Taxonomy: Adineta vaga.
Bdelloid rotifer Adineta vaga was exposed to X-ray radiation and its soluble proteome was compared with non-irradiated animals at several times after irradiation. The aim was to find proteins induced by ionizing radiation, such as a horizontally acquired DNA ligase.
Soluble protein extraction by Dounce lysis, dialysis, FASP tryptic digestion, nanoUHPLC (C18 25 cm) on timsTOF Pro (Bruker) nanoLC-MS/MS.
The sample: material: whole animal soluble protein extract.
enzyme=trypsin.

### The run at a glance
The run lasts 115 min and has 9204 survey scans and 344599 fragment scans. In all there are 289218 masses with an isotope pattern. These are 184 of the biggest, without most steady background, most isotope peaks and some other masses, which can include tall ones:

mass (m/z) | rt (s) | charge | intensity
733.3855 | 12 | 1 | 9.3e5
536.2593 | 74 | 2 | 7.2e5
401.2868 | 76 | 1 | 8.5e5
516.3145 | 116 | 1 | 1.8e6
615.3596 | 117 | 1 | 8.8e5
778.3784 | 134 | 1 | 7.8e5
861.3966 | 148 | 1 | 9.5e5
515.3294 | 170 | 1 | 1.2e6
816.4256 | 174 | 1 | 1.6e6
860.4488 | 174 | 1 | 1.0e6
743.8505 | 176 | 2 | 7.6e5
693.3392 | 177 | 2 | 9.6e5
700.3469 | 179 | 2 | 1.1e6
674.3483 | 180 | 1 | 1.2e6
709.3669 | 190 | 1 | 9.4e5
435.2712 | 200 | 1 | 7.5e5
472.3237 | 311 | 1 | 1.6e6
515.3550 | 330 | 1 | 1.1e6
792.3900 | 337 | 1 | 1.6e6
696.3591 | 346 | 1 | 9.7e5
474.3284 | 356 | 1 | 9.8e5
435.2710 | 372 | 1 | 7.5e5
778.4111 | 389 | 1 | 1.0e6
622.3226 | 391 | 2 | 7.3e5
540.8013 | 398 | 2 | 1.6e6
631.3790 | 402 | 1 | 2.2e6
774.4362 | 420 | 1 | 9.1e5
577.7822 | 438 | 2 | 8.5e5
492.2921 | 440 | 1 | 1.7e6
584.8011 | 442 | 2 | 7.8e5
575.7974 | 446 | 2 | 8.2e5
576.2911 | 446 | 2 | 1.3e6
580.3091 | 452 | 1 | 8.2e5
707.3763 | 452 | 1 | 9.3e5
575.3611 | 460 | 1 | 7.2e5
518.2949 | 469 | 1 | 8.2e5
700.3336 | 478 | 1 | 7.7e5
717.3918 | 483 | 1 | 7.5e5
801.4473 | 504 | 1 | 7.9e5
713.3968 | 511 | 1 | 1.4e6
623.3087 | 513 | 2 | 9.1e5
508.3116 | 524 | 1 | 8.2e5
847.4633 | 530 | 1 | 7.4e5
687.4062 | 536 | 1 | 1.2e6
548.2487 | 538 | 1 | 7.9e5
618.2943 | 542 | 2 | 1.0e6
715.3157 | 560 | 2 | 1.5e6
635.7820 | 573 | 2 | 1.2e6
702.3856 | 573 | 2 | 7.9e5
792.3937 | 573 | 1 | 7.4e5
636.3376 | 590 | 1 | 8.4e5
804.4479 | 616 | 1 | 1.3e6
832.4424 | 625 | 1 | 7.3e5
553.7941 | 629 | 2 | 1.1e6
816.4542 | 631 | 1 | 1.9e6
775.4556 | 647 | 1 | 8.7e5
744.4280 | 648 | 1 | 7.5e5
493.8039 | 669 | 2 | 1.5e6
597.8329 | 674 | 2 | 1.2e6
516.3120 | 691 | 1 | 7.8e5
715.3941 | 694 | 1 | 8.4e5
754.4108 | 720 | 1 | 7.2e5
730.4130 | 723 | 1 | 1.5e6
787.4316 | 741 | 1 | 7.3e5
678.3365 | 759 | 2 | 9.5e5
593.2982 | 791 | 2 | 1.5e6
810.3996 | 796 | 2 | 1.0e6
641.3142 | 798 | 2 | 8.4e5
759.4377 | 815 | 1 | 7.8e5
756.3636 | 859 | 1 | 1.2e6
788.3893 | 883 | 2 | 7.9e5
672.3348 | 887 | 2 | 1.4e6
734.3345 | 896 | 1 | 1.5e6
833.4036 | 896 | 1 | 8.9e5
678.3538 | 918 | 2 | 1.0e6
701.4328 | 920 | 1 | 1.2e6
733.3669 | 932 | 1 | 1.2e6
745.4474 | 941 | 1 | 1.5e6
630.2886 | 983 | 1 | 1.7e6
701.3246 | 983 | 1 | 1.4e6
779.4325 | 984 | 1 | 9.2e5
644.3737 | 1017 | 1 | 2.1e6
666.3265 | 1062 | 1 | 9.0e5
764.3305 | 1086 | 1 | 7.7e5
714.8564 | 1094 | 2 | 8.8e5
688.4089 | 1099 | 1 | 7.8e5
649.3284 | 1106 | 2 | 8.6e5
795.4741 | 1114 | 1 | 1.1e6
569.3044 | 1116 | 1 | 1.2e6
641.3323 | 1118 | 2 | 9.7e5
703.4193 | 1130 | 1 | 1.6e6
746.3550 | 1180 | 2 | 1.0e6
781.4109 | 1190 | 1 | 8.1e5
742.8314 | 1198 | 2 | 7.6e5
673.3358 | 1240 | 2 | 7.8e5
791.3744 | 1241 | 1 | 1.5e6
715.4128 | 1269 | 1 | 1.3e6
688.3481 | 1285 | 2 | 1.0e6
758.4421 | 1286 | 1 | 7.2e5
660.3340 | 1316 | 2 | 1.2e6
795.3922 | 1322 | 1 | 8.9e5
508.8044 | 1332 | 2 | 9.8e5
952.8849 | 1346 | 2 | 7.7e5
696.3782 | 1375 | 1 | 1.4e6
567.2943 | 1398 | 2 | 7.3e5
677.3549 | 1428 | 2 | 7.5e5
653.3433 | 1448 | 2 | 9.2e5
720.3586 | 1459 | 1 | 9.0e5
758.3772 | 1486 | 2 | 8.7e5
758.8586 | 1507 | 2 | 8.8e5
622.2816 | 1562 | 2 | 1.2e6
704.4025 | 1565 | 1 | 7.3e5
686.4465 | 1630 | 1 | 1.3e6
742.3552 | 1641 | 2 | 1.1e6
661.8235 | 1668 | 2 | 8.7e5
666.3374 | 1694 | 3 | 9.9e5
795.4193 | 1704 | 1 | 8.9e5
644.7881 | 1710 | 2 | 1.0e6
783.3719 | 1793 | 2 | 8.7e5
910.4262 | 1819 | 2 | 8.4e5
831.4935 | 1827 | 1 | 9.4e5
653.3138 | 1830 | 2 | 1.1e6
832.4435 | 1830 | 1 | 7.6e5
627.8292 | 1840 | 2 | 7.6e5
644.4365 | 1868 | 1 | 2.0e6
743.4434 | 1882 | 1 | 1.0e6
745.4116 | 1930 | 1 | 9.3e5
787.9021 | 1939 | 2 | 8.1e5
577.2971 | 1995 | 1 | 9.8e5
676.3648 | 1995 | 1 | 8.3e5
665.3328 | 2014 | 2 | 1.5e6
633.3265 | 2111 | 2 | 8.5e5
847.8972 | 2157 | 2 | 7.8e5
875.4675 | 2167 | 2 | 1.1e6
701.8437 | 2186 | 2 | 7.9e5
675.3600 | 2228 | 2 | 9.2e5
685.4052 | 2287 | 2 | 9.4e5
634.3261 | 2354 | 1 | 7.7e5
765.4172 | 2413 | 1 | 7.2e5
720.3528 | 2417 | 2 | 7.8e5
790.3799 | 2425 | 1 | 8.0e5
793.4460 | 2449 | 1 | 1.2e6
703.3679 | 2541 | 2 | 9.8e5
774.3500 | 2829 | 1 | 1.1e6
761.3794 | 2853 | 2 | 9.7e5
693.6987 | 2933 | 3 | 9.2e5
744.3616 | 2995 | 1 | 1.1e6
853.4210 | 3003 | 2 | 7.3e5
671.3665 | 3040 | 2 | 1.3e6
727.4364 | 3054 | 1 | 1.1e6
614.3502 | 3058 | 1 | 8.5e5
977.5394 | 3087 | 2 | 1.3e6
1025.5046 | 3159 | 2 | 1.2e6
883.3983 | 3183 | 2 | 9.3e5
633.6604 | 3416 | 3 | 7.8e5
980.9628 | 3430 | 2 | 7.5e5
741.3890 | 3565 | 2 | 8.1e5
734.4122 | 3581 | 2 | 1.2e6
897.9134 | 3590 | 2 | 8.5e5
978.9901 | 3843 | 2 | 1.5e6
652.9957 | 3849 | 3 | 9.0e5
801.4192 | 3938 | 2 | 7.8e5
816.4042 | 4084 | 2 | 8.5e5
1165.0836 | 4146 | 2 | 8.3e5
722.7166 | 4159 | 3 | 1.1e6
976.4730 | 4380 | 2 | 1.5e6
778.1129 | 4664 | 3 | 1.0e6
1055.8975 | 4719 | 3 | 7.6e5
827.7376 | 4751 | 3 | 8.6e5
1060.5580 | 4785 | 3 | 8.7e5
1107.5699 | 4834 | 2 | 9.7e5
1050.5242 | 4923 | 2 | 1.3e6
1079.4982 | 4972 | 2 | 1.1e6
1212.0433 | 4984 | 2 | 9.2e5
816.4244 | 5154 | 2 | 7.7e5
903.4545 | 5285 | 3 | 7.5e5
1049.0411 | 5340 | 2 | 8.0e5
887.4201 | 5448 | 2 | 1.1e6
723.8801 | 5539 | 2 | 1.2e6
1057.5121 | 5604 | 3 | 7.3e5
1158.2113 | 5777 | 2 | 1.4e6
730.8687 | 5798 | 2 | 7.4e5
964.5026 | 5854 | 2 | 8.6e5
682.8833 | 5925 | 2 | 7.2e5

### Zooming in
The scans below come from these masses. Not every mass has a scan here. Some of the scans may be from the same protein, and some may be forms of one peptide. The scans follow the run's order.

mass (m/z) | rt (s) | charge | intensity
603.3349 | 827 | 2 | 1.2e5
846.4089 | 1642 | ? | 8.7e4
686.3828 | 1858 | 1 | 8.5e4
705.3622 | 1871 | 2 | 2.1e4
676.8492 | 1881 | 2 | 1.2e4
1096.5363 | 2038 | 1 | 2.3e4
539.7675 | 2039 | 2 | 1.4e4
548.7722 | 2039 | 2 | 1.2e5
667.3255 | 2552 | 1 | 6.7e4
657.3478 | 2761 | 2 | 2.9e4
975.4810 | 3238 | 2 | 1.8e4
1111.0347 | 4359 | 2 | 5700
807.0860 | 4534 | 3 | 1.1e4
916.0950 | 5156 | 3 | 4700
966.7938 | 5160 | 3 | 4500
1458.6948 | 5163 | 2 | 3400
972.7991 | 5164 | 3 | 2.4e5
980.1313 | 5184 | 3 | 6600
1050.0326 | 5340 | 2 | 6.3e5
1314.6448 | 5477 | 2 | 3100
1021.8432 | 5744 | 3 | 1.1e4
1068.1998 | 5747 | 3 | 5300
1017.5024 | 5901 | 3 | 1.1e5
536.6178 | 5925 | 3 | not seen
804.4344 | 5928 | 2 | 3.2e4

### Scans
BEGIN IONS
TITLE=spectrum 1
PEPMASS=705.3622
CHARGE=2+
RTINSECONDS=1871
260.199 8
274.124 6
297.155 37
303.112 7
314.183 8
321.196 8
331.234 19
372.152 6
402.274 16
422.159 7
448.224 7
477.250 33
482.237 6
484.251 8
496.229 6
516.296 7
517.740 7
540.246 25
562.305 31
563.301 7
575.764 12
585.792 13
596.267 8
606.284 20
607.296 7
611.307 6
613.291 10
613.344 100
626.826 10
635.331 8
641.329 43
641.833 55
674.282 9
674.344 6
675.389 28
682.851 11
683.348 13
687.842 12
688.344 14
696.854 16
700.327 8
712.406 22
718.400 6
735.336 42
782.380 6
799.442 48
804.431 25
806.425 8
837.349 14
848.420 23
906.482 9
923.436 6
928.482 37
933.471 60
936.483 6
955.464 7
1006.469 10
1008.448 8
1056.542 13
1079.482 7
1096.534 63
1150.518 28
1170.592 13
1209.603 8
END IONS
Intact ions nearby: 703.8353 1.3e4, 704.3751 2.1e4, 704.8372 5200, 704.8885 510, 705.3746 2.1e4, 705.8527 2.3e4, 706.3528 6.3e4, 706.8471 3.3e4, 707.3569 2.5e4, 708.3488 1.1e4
Best match: GAK(+57.02)YEEIC(+57.02)AAIK (75%)
Annotation: 260.199: y2, 274.124: internal-IC(+57.02), 297.155: b3-NH3, 303.112: internal-C(+57.02)AA, 314.183: b3, 331.234: y3, 402.274: y4, 422.159: internal-YEE, 477.250: b4, 540.246: b9(2+), 562.305: y5, 575.764: b10(2+), 606.284: b5, 641.329: y10(2+), 641.833: y10(2+)+i, 675.389: y6, 696.854: precursor-NH3(2+), 735.336: b6, 804.431: y7, 848.420: b7, 933.471: y8, 1008.448: b8, 1079.482: b9, 1096.534: y9, 1150.518: b10

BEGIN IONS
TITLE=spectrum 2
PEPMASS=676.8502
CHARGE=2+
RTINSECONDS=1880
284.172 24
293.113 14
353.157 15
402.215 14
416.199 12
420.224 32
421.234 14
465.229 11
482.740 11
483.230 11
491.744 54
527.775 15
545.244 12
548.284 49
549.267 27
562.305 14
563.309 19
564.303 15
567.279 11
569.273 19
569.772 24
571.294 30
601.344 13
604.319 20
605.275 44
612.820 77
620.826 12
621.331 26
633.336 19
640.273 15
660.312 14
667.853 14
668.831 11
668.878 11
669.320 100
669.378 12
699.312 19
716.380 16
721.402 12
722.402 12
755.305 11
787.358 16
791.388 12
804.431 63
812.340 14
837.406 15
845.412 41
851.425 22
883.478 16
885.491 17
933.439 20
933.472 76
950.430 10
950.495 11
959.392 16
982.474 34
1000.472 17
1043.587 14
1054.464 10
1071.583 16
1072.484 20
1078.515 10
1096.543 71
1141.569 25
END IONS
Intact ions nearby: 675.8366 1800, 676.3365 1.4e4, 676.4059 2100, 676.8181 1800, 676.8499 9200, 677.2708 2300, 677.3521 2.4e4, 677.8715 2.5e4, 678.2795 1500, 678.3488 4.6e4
Best match: GAKYEEIC(+57.02)AAIK (90%)
Annotation: 402.215: b4-H2O, 416.199: internal-IC(+57.02)AA, 420.224: b4, 549.267: b5, 562.305: y5, 612.820: y10(2+), 791.388: b7, 804.431: y7, 933.472: y8, 1096.543: y9

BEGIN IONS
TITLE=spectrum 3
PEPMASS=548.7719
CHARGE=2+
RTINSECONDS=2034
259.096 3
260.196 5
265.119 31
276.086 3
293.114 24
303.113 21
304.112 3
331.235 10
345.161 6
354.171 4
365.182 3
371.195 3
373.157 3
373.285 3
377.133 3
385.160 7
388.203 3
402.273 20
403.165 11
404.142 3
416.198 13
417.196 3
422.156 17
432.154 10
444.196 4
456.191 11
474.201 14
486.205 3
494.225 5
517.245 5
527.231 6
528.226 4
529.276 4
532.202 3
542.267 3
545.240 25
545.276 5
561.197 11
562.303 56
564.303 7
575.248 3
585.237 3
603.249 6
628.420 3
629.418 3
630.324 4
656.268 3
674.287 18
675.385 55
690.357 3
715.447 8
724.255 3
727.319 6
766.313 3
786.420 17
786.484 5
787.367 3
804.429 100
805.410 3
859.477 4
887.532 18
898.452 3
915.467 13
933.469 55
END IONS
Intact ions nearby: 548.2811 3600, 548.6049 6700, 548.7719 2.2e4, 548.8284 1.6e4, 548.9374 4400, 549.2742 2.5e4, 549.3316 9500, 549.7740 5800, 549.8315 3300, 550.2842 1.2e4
Compared with scan 2, this peptide measures about 256.16 Da lighter. The peaks in common include that scan's y5, y7 and y8. Moved by the same mass: that scan's b5 to 293.114 (b2 here).
Best match: YEEIC(+57.02)AAIK (99%)
Annotation: 260.196: y2, 265.119: a2, 293.114: b2, 303.113: internal-C(+57.02)AA, 331.235: y3, 345.161: internal-IC(+57.02)A, 402.273: y4, 403.165: internal-EIC(+57.02), 404.142: b3-H2O, 416.198: internal-IC(+57.02)AA, 422.156: b3, 474.201: internal-EIC(+57.02)A, 545.276: y5-NH3, 562.303: y5, 675.385: y6, 766.313: b6, 786.420: y7-H2O, 804.429: y7, 915.467: y8-H2O, 933.469: y8

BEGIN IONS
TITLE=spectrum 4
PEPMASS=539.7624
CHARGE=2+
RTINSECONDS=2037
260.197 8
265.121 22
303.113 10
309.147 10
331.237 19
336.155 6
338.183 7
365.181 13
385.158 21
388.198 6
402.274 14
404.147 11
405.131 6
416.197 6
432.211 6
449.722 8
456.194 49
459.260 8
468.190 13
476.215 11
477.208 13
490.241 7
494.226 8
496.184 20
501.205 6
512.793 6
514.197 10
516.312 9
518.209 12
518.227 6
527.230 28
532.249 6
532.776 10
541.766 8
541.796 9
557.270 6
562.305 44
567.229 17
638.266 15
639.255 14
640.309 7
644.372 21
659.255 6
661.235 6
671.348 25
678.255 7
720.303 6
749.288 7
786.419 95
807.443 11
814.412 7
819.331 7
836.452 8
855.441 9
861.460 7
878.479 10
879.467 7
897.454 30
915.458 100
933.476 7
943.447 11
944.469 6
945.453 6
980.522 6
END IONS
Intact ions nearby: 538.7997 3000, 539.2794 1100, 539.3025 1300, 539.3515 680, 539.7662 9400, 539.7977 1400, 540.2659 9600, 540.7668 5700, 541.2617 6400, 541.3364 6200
Against scan 3, the neutral mass is about 18.02 Da lighter. Shared peaks include that scan's y2, y3, y4 and y5. Shifted by that mass: that scan's b3 to 404.147, y7 to 786.419, y8 to 915.458.
Best match: YEE(-18.01)IC(+57.02)AAIK (85%); YE(-18.01)EIC(+57.02)AAIK (5%)
Too few site-determining ions to place the modification firmly.
Annotation (first sequence): 260.197: y2, 265.121: a2, 303.113: internal-C(+57.02)AA, 331.237: y3, 385.158: internal-E(-18.01)IC(+57.02), 402.274: y4, 404.147: b3, 416.197: internal-IC(+57.02)AA, 449.722: y8-NH3(2+), 456.194: internal-E(-18.01)IC(+57.02)A, 514.197: internal-EE(-18.01)IC(+57.02), 562.305: y5, 659.255: b5-H2O, 786.419: y7, 819.331: b7, 897.454: y8-H2O, 915.458: y8

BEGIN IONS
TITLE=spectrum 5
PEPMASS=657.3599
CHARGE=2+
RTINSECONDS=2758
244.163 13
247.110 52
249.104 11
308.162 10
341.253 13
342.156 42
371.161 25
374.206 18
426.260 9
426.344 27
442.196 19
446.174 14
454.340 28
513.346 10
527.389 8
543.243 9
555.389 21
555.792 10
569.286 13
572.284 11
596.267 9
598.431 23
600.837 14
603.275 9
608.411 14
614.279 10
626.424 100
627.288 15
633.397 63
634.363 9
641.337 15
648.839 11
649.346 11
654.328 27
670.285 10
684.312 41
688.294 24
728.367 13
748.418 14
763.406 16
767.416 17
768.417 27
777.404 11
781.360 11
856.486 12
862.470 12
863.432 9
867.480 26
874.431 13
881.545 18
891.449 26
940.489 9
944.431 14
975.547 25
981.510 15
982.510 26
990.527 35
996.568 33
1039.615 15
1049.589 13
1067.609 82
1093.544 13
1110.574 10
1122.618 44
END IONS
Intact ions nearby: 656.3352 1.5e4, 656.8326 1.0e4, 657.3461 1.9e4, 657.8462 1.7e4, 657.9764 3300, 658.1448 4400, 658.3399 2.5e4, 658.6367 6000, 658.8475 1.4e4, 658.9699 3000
Best match: KVIITAPSADAPM (99%)
Annotation: 247.110: y2, 341.253: b3, 426.344: a4, 442.196: internal-PSADA, 454.340: b4, 527.389: a5, 555.389: b5, 598.431: a6, 608.411: b6-H2O, 626.424: b6, 648.839: precursor-NH3(2+), 649.346: precursor-NH3(2+)+i, 670.285: y7-H2O, 688.294: y7, 881.545: b9, 996.568: b10, 1039.615: a11, 1049.589: b11-H2O, 1067.609: b11

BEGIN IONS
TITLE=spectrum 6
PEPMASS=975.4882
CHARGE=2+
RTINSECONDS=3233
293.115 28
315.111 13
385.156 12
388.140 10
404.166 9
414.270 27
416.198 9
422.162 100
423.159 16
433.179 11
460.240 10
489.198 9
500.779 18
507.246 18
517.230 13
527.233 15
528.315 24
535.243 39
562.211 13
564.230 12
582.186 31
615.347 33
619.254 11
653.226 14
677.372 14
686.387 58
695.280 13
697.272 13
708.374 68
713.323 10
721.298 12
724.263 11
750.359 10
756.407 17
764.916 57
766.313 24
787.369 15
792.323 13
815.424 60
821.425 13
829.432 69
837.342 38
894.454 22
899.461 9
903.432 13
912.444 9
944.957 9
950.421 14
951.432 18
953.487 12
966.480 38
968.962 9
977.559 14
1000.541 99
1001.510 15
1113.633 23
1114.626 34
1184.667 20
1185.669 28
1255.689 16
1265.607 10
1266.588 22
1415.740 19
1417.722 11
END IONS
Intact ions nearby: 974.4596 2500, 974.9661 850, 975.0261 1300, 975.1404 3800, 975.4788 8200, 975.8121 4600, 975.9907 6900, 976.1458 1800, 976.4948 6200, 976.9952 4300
Relative to scan 3, this peptide measures about 853.43 Da heavier. Recurring here: scan 3's b2, b3 and b6. Shifted by that mass: that scan's y2 to 1113.633 (y10 here), y3 to 1184.667 (y11 here), y4 to 1255.689 (y12 here), y5 to 1415.740 (y13 here).
Best match: YEEIC(+57.02)AAIK(+57.02)EASNGPLK (90%)
Annotation: 293.115: b2, 414.270: y4, 416.198: internal-IC(+57.02)AA, 422.162: b3, 500.779: y9(2+), 507.246: a4, 517.230: b4-H2O, 528.315: y5, 535.243: b4, 615.347: y6, 686.387: y7, 695.280: b5, 708.374: y13(2+), 756.407: y14-NH3(2+), 764.916: y14(2+), 766.313: b6, 815.424: y8, 829.432: y15(2+), 837.342: b7, 950.421: b8, 966.480: precursor-H2O(2+), 1000.541: y9, 1113.633: y10, 1184.667: y11, 1185.669: y11+i, 1255.689: y12, 1415.740: y13

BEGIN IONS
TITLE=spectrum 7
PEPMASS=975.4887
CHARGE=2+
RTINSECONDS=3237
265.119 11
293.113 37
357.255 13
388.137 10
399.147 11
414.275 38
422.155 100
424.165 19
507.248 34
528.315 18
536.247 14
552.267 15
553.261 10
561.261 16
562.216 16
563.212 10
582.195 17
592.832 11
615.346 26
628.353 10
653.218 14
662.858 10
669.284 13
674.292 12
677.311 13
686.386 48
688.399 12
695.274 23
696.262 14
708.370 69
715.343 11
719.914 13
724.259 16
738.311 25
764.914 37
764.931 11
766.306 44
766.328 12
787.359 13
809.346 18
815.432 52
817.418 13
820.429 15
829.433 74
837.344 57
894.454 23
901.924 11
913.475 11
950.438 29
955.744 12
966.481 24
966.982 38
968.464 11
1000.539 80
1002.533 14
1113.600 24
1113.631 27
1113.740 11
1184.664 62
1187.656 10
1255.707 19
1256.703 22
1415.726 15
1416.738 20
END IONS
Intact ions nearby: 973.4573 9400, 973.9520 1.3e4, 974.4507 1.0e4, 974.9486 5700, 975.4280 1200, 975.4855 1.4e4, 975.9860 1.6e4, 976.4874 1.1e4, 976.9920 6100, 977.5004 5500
The same precursor as scan 6 and at about the same time. Shared peaks include scan 6's y9, y10, y11, y12, y13, y13(2+), y14(2+) and y15(2+).
Best match: YEEIC(+57.02)AAIK(+57.02)EASNGPLK (90%)
Annotation: 265.119: a2, 293.113: b2, 357.255: y3, 414.275: y4, 422.155: b3, 528.315: y5, 592.832: y11(2+), 615.346: y6, 628.353: y12(2+), 686.386: y7, 695.274: b5, 708.370: y13(2+), 738.311: a6, 764.914: y14(2+), 766.306: b6, 809.346: a7, 815.432: y8, 820.429: y15-H2O(2+), 829.433: y15(2+), 837.344: b7, 950.438: b8, 966.481: precursor-H2O(2+), 966.982: precursor-NH3(2+), 1000.539: y9, 1113.631: y10, 1184.664: y11, 1255.707: y12, 1256.703: y12+i, 1415.726: y13, 1416.738: y13+i

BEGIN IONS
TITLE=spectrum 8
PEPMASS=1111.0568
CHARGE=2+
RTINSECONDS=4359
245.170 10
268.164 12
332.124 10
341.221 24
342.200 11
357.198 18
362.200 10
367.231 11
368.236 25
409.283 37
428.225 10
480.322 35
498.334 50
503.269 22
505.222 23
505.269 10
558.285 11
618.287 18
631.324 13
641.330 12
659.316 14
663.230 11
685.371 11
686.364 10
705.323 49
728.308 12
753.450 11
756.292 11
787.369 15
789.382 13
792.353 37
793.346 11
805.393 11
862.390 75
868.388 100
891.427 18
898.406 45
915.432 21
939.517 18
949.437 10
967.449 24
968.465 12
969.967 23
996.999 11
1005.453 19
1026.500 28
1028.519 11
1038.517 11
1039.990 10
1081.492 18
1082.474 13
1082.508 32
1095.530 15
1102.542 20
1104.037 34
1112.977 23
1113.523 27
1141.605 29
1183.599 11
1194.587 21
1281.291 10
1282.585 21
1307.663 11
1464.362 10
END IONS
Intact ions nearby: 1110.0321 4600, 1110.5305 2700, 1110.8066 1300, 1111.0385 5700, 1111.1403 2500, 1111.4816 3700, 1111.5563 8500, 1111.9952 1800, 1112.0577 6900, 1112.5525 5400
Best match: VIITAPSADAPMYVMGVNEDK (90%)
Annotation: 409.283: b4-H2O, 480.322: b5-H2O, 498.334: b5, 505.222: y4, 753.450: b8, 792.353: y7, 862.390: y16(2+), 891.427: y8, 939.517: b10, 1102.542: precursor-NH3(2+), 1282.585: y11

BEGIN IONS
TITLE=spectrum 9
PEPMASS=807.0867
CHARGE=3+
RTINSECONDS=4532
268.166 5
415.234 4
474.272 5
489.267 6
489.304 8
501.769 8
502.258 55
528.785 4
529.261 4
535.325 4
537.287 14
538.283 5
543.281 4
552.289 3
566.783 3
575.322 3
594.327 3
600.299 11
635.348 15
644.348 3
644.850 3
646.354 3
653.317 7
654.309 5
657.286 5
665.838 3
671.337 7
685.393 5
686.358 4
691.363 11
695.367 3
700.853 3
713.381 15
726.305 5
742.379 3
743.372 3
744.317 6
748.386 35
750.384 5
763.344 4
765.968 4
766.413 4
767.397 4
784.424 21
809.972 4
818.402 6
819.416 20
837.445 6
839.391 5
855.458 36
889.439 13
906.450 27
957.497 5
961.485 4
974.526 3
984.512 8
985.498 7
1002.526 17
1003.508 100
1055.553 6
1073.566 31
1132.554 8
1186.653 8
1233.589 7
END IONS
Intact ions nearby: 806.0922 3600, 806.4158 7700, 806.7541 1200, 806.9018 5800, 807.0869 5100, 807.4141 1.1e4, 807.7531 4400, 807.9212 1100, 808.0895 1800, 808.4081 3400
Best match: SETRRQTTLLTESSNNINVQK (75%)
Annotation: 415.234: y7(2+), 502.258: y9(2+), 528.785: b9-NH3(2+), 537.287: b9(2+), 566.783: y10(2+), 635.348: b11-H2O(2+), 644.348: b11(2+), 644.850: b11(2+)+i, 743.372: b13-H2O(2+), 957.497: b17-H2O(2+), 985.498: y9-H2O, 1003.508: y9, 1055.553: b9-H2O, 1073.566: b9, 1132.554: y10, 1186.653: b10, 1233.589: y11

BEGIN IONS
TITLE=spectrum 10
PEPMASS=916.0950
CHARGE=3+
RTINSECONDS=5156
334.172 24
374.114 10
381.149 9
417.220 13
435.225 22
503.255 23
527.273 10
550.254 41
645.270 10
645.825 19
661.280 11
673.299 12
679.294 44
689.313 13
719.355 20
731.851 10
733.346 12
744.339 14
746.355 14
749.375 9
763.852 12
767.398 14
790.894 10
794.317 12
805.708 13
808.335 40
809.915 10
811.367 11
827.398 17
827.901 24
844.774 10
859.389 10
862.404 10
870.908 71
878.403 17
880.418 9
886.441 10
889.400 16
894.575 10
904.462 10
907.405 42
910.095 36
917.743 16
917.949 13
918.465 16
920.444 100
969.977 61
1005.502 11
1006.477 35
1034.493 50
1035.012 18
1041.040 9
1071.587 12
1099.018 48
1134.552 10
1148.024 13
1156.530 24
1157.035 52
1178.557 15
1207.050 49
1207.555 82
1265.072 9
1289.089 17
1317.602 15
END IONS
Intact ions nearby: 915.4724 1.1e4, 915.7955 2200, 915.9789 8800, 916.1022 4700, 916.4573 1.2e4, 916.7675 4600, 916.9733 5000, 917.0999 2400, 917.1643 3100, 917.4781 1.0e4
Best match: LGYTDEEVVSTDFIGDTHSSIFDAK (99%)
Annotation: 334.172: b3, 417.220: b4-H2O, 435.225: b4, 503.255: y9(2+), 550.254: b5, 645.825: y12(2+), 661.280: b6-H2O, 679.294: b6, 719.355: y13(2+), 749.375: y7-H2O, 767.398: y7, 808.335: b7, 827.398: y15(2+), 827.901: y15(2+)+i, 862.404: y16-NH3(2+), 870.908: y16(2+), 878.403: y24(3+), 886.441: y8-H2O, 889.400: b8-H2O, 904.462: y8, 907.405: b8, 910.095: precursor-H2O(3+), 920.444: y17(2+), 969.977: y18(2+), 1005.502: y9, 1006.477: b9, 1034.493: y19(2+), 1099.018: y20(2+), 1148.024: y21-NH3(2+), 1156.530: y21(2+), 1157.035: y21(2+)+i, 1207.050: y22(2+), 1207.555: b22(2+), 1265.072: b23(2+)

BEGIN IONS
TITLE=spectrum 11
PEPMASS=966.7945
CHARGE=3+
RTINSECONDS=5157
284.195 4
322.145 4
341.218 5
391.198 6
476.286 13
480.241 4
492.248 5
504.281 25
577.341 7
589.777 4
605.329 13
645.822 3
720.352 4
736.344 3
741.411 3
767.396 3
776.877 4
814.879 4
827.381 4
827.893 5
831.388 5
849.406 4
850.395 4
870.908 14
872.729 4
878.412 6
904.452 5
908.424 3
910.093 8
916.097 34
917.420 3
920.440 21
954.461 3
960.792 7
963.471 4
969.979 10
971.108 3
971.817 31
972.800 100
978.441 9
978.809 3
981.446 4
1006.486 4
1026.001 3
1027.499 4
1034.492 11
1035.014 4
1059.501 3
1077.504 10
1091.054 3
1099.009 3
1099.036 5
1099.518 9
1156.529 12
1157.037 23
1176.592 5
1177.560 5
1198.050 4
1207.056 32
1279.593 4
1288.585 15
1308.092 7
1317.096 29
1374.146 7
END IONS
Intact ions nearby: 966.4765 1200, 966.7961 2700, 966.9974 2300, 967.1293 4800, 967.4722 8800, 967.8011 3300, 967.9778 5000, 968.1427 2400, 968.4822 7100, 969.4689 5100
Relative to scan 10, the neutral mass is about 152.10 Da heavier. Recurring here: that scan's y12(2+), y15(2+), y16(2+), y17(2+), y18(2+), y19(2+), y20(2+) and y21(2+). Shifted by that mass: that scan's b6 to 831.388 (b8 here), b8 to 1059.501 (b10 here).
Best match: GILGYT(-18.01)DEEVVSTDFIGDTHSSIFDAK (65%); GILGYTDE(-18.01)EVVSTDFIGDTHSSIFDAK (10%); GILGYTD(-18.01)EEVVSTDFIGDTHSSIFDAK (5%)
Too few site-determining ions to place the modification firmly.
Annotation (first sequence): 284.195: b3, 341.218: b4, 476.286: a5, 480.241: y4, 504.281: b5, 645.822: y12(2+), 767.396: y7, 776.877: y14(2+), 827.381: y15(2+), 831.388: b8, 870.908: y16(2+), 904.452: y8, 910.093: y25(3+), 920.440: y17(2+), 960.792: precursor-H2O(3+), 969.979: y18(2+), 1026.001: y19-NH3(2+), 1034.492: y19(2+), 1059.501: b10, 1099.009: y20(2+), 1156.529: y21(2+), 1157.037: y21(2+)+i, 1177.560: y11, 1198.050: y22(2+), 1279.593: y23(2+), 1308.092: y24(2+)

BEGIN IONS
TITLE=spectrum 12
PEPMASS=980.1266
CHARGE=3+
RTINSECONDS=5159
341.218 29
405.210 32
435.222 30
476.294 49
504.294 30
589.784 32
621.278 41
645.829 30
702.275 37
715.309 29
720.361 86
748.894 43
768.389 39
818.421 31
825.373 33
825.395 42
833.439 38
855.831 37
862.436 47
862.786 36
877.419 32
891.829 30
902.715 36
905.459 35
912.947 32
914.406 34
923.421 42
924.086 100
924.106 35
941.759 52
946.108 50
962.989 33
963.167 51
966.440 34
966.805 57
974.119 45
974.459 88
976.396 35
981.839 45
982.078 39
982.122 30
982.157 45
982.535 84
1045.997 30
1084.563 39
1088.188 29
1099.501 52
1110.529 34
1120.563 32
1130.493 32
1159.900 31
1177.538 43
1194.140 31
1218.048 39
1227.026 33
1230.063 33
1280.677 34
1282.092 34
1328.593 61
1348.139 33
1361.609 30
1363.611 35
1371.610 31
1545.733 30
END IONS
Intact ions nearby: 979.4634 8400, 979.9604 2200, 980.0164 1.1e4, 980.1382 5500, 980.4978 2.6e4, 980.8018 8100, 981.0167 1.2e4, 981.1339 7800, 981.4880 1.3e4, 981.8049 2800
Best match: GILGYTDEEVVSTDFIGDTHSSIFDAK with a sodium ion in place of a proton (+21.982 Da) (unlocalised) (40%)
Annotation: 341.218: b4, 645.829: y12(2+), 720.361: b7, 923.421: y25(3+), 974.119: precursor-H2O(3+), 974.459: precursor-NH3(3+), 1099.501: b10, 1177.538: y11, 1218.048: y22(2+), 1230.063: b23(2+)

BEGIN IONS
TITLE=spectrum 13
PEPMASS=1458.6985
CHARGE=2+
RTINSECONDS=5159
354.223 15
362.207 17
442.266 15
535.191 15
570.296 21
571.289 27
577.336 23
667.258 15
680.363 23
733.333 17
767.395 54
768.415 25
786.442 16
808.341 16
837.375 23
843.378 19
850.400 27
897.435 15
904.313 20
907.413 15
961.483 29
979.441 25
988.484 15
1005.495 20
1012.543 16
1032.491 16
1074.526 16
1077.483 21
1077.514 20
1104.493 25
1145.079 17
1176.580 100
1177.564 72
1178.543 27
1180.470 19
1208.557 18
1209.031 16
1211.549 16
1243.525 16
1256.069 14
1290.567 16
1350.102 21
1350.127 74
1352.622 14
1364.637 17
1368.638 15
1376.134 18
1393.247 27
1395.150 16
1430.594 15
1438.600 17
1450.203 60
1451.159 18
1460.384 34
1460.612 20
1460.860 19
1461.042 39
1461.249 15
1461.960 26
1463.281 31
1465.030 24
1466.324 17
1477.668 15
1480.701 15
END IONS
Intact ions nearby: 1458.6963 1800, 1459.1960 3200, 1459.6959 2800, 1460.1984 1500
Compared with scan 10, the neutral mass is about 170.12 Da heavier. Shared peaks include that scan's y7 and y9. Moved by the same mass, divided by the ion's charge: that scan's b8 to 1077.514 (b10 here), b9 to 1176.580 (b11 here), b23(2+) to 1350.127 (b25(2+) here).
Best match: GILGYTDEEVVSTDFIGDTHSSIFDAK (90%)
Annotation: 680.363: y6, 767.395: y7, 988.484: y9-NH3, 1005.495: y9, 1077.514: b10, 1176.580: b11, 1350.127: b25(2+)

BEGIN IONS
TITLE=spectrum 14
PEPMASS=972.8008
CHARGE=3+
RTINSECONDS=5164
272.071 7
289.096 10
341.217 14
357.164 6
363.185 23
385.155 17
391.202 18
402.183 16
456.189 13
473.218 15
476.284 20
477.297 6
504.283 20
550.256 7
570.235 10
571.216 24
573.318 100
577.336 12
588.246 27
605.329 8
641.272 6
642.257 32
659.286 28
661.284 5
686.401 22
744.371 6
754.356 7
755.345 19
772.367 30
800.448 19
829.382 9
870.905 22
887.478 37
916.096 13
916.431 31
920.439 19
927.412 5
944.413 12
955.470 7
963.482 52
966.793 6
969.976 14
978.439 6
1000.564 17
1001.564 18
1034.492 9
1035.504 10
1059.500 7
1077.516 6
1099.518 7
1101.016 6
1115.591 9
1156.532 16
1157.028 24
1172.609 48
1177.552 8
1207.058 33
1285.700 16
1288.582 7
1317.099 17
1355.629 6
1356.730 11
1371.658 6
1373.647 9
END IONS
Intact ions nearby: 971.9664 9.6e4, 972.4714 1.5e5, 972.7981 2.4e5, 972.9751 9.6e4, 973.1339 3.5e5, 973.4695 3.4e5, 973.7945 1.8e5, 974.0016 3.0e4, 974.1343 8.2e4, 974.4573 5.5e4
Against scan 10, the neutral mass is about 170.12 Da heavier. The peaks in common include scan 10's y16(2+), y17(2+), y18(2+), y19(2+), y21(2+) and y22(2+). Shifted by that mass: scan 10's b3 to 504.283 (b5 here), b4 to 605.329 (b6 here), b7 to 978.439 (b9 here), b8 to 1077.516 (b10 here).
Best match: GILGYTDEEVVSTDFIGDTHSSIFDAK (90%)
Annotation: 341.217: b4, 476.284: a5, 504.283: b5, 577.336: a6, 605.329: b6, 870.905: y16(2+), 916.096: y25(3+), 916.431: y25(3+)+i, 920.439: y17(2+), 966.793: precursor-H2O(3+), 969.976: y18(2+), 978.439: b9, 1034.492: y19(2+), 1059.500: b10-H2O, 1077.516: b10, 1156.532: y21(2+), 1157.028: y21(2+)+i, 1177.552: y11, 1207.058: y22(2+), 1288.582: y23(2+), 1317.099: y24(2+), 1373.647: y25(2+)

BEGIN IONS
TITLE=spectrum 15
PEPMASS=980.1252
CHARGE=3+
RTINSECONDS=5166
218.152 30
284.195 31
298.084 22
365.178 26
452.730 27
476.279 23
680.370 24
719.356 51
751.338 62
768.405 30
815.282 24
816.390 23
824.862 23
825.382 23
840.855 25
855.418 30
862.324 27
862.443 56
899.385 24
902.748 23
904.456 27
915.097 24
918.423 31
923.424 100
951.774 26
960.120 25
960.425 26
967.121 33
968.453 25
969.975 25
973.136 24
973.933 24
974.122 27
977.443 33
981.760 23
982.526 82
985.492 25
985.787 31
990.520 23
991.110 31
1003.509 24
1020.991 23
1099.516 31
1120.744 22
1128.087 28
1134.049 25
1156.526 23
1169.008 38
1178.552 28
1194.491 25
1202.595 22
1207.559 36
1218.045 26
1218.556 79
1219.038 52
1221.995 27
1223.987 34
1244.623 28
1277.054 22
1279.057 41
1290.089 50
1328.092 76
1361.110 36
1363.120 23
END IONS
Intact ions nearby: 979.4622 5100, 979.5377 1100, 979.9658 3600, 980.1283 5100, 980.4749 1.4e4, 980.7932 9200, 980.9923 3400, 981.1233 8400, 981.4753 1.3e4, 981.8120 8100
Best match: GILGYTDEEVVSTDFIGDTHSSIFDAK and a sodium ion in place of a proton (+21.982 Da), position not fixed by the fragments (40%)
Annotation: 218.152: y2, 284.195: b3, 452.730: y8(2+), 680.370: y6, 719.356: y13(2+), 904.456: y8, 923.424: y25(3+), 969.975: y18(2+), 974.122: precursor-H2O(3+), 1218.045: y22(2+), 1328.092: y24(2+), 1361.110: b25(2+)

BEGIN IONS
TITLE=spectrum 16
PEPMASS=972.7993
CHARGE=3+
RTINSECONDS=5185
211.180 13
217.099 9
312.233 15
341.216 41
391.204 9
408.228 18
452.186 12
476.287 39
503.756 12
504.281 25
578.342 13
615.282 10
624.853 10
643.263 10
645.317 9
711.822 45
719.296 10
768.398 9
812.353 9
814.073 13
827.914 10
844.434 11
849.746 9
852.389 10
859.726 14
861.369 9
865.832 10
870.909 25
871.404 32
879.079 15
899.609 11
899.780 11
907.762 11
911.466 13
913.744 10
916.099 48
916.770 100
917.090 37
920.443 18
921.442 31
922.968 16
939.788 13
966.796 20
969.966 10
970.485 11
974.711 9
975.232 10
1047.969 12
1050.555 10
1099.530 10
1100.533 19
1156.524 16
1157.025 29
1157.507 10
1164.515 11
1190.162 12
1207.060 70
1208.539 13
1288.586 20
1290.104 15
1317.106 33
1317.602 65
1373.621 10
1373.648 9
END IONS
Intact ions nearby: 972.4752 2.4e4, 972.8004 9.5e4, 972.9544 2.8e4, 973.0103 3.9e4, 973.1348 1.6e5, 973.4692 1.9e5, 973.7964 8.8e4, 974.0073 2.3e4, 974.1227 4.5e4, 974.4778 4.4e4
Same precursor as scan 14 and at about the same time. Shared peaks include scan 14's y17(2+), y18(2+), y21(2+), y22(2+), y23(2+), y24(2+), y25(2+) and y25(3+).
Best match: GILGYTDEEVVSTDFIGDTHSSIFDAK (90%)
Annotation: 341.216: b4, 476.287: a5, 504.281: b5, 870.909: y16(2+), 871.404: y16(2+)+i, 916.099: y25(3+), 920.443: y17(2+), 966.796: precursor-H2O(3+), 969.966: y18(2+), 1156.524: y21(2+), 1157.025: y21(2+)+i, 1207.060: y22(2+), 1288.586: y23(2+), 1317.106: y24(2+), 1317.602: y24(2+)+i, 1373.648: y25(2+)

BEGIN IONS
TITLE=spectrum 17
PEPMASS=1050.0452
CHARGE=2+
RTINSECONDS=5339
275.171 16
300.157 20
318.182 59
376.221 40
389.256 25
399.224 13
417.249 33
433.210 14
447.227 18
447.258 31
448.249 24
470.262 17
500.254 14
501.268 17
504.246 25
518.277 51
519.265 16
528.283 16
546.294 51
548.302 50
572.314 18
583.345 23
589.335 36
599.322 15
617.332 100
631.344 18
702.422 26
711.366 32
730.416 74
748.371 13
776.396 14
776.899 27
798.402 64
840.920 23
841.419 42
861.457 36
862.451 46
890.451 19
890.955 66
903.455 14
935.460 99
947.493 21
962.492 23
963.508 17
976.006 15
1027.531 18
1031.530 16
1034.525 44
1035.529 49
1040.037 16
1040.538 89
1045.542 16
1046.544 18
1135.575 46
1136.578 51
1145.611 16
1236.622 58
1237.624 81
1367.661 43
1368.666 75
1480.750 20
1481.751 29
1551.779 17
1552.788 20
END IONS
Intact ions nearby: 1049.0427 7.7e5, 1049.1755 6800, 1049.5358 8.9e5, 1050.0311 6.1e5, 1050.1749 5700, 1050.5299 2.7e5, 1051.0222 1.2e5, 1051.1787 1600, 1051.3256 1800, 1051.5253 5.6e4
Best match: YGIVEGLMTTVHSYTATQK (90%)
Annotation: 275.171: y2, 300.157: internal-EGL, 376.221: y3, 399.224: internal-GIVE, 433.210: internal-MTTV, 447.227: internal-LMTT, 447.258: y4, 548.302: y5, 711.366: y6, 798.402: y7, 935.460: y8, 1034.525: y9, 1035.529: y9+i, 1135.575: y10, 1136.578: y10+i, 1236.622: y11, 1237.624: y11+i, 1367.661: y12, 1480.750: y13, 1481.751: y13+i

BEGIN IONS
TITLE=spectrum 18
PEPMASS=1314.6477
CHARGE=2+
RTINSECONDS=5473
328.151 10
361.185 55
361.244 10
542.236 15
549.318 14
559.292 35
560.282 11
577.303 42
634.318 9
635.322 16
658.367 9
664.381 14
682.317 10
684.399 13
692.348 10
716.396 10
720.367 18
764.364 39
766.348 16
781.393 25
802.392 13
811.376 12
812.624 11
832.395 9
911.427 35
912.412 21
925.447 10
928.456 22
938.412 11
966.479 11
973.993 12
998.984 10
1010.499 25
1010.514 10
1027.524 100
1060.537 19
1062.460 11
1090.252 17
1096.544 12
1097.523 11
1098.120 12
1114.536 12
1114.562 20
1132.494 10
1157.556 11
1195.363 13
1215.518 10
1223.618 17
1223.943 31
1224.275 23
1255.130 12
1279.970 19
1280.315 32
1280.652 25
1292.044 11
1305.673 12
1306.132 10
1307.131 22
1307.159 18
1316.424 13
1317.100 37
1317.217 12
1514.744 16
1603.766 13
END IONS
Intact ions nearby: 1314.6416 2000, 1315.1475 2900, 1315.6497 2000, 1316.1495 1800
Best match: unidentified

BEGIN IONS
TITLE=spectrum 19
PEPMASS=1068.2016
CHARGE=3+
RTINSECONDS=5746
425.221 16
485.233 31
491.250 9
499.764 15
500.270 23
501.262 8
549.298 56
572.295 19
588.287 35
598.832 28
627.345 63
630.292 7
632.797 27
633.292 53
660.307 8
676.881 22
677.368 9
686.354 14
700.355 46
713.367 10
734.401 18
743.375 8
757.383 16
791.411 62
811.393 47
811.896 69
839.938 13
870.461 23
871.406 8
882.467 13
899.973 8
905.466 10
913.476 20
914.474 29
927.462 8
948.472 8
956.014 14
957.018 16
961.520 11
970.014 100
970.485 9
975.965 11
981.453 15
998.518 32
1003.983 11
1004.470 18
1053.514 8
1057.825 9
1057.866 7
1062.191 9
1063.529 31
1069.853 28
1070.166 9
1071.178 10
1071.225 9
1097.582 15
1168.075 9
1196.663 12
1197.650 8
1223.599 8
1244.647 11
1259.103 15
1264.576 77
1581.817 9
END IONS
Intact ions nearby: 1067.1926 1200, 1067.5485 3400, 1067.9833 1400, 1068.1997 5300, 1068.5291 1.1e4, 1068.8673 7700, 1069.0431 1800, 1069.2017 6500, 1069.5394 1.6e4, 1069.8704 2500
Best match: RC(+57.02)ALAQGVQIVGVNDPFIPADYMVYMFK (99%)
Annotation: 425.221: y3, 501.262: b4, 549.298: b10(2+), 572.295: b5, 588.287: y4, 598.832: b11(2+), 627.345: b12(2+), 632.797: y10(2+), 676.881: b13(2+), 700.355: b6, 757.383: b7, 791.411: b15(2+), 811.393: y13(2+), 811.896: y13(2+)+i, 839.938: b16(2+), 913.476: b17(2+), 970.014: b18(2+), 981.453: y7, 1003.983: y17(2+), 1053.514: y18(2+), 1062.191: precursor-H2O(3+), 1097.582: b10, 1196.663: b11, 1223.599: y21(2+), 1264.576: y10, 1581.817: b15

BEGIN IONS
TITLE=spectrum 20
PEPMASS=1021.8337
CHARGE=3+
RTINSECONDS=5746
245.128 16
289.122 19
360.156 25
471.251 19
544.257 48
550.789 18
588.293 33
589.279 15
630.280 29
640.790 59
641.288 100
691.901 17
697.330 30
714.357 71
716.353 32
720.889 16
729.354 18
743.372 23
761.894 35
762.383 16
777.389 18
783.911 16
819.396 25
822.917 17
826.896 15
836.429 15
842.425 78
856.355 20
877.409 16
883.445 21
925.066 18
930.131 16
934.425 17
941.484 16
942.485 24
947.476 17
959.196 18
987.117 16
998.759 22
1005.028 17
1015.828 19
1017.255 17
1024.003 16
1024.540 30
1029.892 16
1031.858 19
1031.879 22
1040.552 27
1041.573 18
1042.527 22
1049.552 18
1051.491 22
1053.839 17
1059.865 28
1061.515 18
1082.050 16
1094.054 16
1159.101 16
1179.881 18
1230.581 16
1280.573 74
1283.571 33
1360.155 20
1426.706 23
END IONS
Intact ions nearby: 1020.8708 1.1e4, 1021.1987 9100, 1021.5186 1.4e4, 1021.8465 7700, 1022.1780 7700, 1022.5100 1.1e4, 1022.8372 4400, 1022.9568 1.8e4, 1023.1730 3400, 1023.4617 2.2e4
Best match: C(+57.02)ALAQGVQIVGVN(+0.98)DPFIPADYM(+15.99)VYMFK (35%); C(+57.02)ALAQGVQIVGVNDPFIPADYM(+15.99)VYMFK at M+1 (25%); C(+57.02)ALAQGVQIVGVN(+0.98)DPFIP(+15.99)ADYMVYMFK (5%)
Annotation (first sequence): 360.156: internal-DPF, 544.257: b5, 588.293: y4, 640.790: y10(2+), 697.330: y11(2+), 819.396: y13(2+), 934.425: y15(2+), 941.484: b9, 1015.828: precursor-H2O(3+), 1040.552: b10, 1280.573: y10, 1360.155: y24(2+), 1426.706: b14

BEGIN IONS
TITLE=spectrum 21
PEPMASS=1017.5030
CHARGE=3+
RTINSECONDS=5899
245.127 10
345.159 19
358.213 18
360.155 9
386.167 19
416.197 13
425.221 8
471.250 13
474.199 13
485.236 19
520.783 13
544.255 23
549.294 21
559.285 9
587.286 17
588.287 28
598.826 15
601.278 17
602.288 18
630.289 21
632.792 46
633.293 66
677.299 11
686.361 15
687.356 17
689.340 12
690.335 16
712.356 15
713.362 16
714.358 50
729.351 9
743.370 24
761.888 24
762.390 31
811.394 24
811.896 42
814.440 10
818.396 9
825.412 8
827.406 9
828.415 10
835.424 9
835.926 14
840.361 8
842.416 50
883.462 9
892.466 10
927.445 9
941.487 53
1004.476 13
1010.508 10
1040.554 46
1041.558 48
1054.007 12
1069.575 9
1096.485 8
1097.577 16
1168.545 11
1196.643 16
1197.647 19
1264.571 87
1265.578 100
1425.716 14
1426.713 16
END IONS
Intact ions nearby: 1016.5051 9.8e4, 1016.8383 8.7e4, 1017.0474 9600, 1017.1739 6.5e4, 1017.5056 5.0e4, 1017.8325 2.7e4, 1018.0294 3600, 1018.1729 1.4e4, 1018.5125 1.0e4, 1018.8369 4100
Best match: C(+57.02)ALAQGVQVVGVNDP(+15.99)FIPADYMVYMFK at M+2 (90%)
Annotation: 345.159: b3, 358.213: internal-FIP, 386.167: internal-GVND, 416.197: b4, 425.221: y3, 544.255: b5, 588.287: y4, 601.278: b6, 632.792: y10(2+), 633.293: y10(2+)+i, 677.299: internal-PADYMV, 687.356: y5, 689.340: y11(2+), 818.396: y6, 1096.485: y8, 1264.571: y10, 1265.578: y10+i

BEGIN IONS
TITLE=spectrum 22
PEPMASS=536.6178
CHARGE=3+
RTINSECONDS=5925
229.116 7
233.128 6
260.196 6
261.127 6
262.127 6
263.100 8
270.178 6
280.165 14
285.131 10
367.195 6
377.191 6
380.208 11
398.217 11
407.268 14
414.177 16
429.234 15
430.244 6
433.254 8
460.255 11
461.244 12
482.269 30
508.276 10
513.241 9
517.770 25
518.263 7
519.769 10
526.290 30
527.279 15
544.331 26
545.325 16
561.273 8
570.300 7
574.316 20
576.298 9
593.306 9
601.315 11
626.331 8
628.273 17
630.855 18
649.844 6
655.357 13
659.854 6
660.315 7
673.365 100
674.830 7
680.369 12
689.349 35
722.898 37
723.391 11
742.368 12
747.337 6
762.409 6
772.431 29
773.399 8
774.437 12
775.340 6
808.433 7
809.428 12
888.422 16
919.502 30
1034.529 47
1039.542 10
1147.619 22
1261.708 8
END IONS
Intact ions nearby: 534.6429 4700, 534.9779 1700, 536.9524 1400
Best match: YPSLLHFVEDFLK (99%)
Annotation: 233.128: a2, 260.196: y2, 261.127: b2, 367.195: y6-NH3(2+), 398.217: internal-LHF, 407.268: y3, 461.244: b4, 482.269: y12(3+), 517.770: y8(2+), 574.316: b5, 630.855: y10(2+), 674.830: b11(2+), 722.898: y12(2+), 1034.529: y8, 1147.619: y9

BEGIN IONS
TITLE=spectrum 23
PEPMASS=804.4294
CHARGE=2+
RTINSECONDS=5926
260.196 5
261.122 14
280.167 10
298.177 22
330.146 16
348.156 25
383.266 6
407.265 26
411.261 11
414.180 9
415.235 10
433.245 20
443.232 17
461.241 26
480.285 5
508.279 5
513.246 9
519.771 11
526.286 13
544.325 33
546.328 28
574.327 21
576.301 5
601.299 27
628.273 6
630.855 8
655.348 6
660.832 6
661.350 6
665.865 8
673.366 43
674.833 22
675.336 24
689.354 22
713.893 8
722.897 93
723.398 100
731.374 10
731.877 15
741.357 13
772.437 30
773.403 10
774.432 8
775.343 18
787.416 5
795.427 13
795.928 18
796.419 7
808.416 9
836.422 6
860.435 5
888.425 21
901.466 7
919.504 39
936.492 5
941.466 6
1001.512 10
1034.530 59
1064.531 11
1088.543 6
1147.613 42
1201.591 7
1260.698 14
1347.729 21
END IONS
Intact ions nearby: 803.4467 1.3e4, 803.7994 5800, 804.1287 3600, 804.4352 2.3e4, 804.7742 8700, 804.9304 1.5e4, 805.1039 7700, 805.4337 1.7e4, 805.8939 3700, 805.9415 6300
The same neutral mass as scan 22, in a different charge state and at about the same time. Shared peaks include that scan's b5, b11(2+), y2, y3, y8, y9, y10(2+) and y12(2+).
Best match: YPSLLHFVEDFLK (99%)
Annotation: 260.196: y2, 261.122: b2, 280.167: internal-PSL-H2O, 298.177: internal-PSL, 330.146: b3-H2O, 348.156: b3, 407.265: y3, 411.261: internal-PSLL, 433.245: a4, 443.232: b4-H2O, 461.241: b4, 513.246: internal-HFVE, 546.328: a5, 574.327: b5, 601.299: b10(2+), 630.855: y10(2+), 674.833: b11(2+), 675.336: b11(2+)+i, 713.893: y12-H2O(2+), 722.897: y12(2+), 723.398: y12(2+)+i, 731.374: b12(2+), 731.877: b12(2+)+i, 795.427: precursor-H2O(2+), 795.928: precursor-H2O(2+)+i, 1034.530: y8, 1147.613: y9, 1201.591: b10, 1260.698: y10, 1347.729: y11

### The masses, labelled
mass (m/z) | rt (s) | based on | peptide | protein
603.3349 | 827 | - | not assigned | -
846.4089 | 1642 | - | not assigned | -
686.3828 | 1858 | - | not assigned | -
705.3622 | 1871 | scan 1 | GAK(+57.02)YEEIC(+57.02)AAIK (uncertain) | a variant or close relative of Glyceraldehyde-3-phosphate dehydrogenase (A0A814G483), if the peptide is right
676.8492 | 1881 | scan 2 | GAKYEEIC(+57.02)AAIK | a variant or close relative of Glyceraldehyde-3-phosphate dehydrogenase (A0A814G483)
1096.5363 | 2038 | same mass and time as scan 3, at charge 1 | YEEIC(+57.02)AAIK | a variant or close relative of Glyceraldehyde-3-phosphate dehydrogenase (A0A814G483)
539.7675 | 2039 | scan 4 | YEE(-18.01)IC(+57.02)AAIK (site uncertain) | a variant or close relative of Glyceraldehyde-3-phosphate dehydrogenase (A0A814G483)
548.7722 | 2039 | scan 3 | YEEIC(+57.02)AAIK | a variant or close relative of Glyceraldehyde-3-phosphate dehydrogenase (A0A814G483)
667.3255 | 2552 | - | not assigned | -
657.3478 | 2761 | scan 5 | KVIITAPSADAPM | a variant or close relative of Glyceraldehyde-3-phosphate dehydrogenase (A0A814G483)
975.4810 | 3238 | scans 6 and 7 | YEEIC(+57.02)AAIK(+57.02)EASNGPLK | a variant or close relative of Glyceraldehyde-3-phosphate dehydrogenase (A0A814G483)
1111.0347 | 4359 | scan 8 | VIITAPSADAPMYVMGVNEDK | a variant or close relative of Glyceraldehyde-3-phosphate dehydrogenase (A0A814G483)
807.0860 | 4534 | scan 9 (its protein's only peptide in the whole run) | SETRRQTTLLTESSNNINVQK (uncertain) | RING-type domain-containing protein (A0A819LV89), if the peptide is right (rests on one peptide)
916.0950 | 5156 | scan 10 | LGYTDEEVVSTDFIGDTHSSIFDAK | a variant or close relative of Glyceraldehyde-3-phosphate dehydrogenase (A0A814G483)
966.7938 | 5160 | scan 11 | GILGYT(-18.01)DEEVVSTDFIGDTHSSIFDAK (site uncertain) | a variant or close relative of Glyceraldehyde-3-phosphate dehydrogenase (A0A814G483)
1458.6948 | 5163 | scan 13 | GILGYTDEEVVSTDFIGDTHSSIFDAK | a variant or close relative of Glyceraldehyde-3-phosphate dehydrogenase (A0A814G483)
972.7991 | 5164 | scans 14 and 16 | GILGYTDEEVVSTDFIGDTHSSIFDAK | a variant or close relative of Glyceraldehyde-3-phosphate dehydrogenase (A0A814G483)
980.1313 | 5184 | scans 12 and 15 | GILGYTDEEVVSTDFIGDTHSSIFDAK, carrying a sodium ion in place of a proton (+21.982 Da) at an undetermined site (only a guess) | a variant or close relative of Glyceraldehyde-3-phosphate dehydrogenase (A0A814G483), if the peptide is right
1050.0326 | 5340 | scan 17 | YGIVEGLMTTVHSYTATQK | a variant or close relative of Glyceraldehyde-3-phosphate dehydrogenase (A0A814G483)
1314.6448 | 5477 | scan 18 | not assigned | -
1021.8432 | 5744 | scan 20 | C(+57.02)ALAQGVQIVGVN(+0.98)DPFIPADYM(+15.99)VYMFK (only a guess) | Glyceraldehyde-3-phosphate dehydrogenase (A0A814G483), if the peptide is right
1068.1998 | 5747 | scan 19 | RC(+57.02)ALAQGVQIVGVNDPFIPADYMVYMFK | Glyceraldehyde-3-phosphate dehydrogenase (A0A814G483)
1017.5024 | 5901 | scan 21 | C(+57.02)ALAQGVQVVGVNDP(+15.99)FIPADYMVYMFK at M+2 | a variant or close relative of Glyceraldehyde-3-phosphate dehydrogenase (A0A814G483)
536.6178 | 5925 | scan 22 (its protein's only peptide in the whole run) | YPSLLHFVEDFLK | Uncharacterized protein (A0A814D3A2) (rests on one peptide)
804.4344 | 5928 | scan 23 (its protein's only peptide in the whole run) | YPSLLHFVEDFLK | Uncharacterized protein (A0A814D3A2) (rests on one peptide)

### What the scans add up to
- Scans 2, 3, 4, 5, 6, 7, 8, 10, 11, 13, 14, 16, 17, 19 and 21: 10 peptides of Glyceraldehyde-3-phosphate dehydrogenase (EDS130_LOCUS20354, A0A814G483, Adineta ricciae) or of its close relatives. Scans 1, 12, 15 and 20 may belong here too.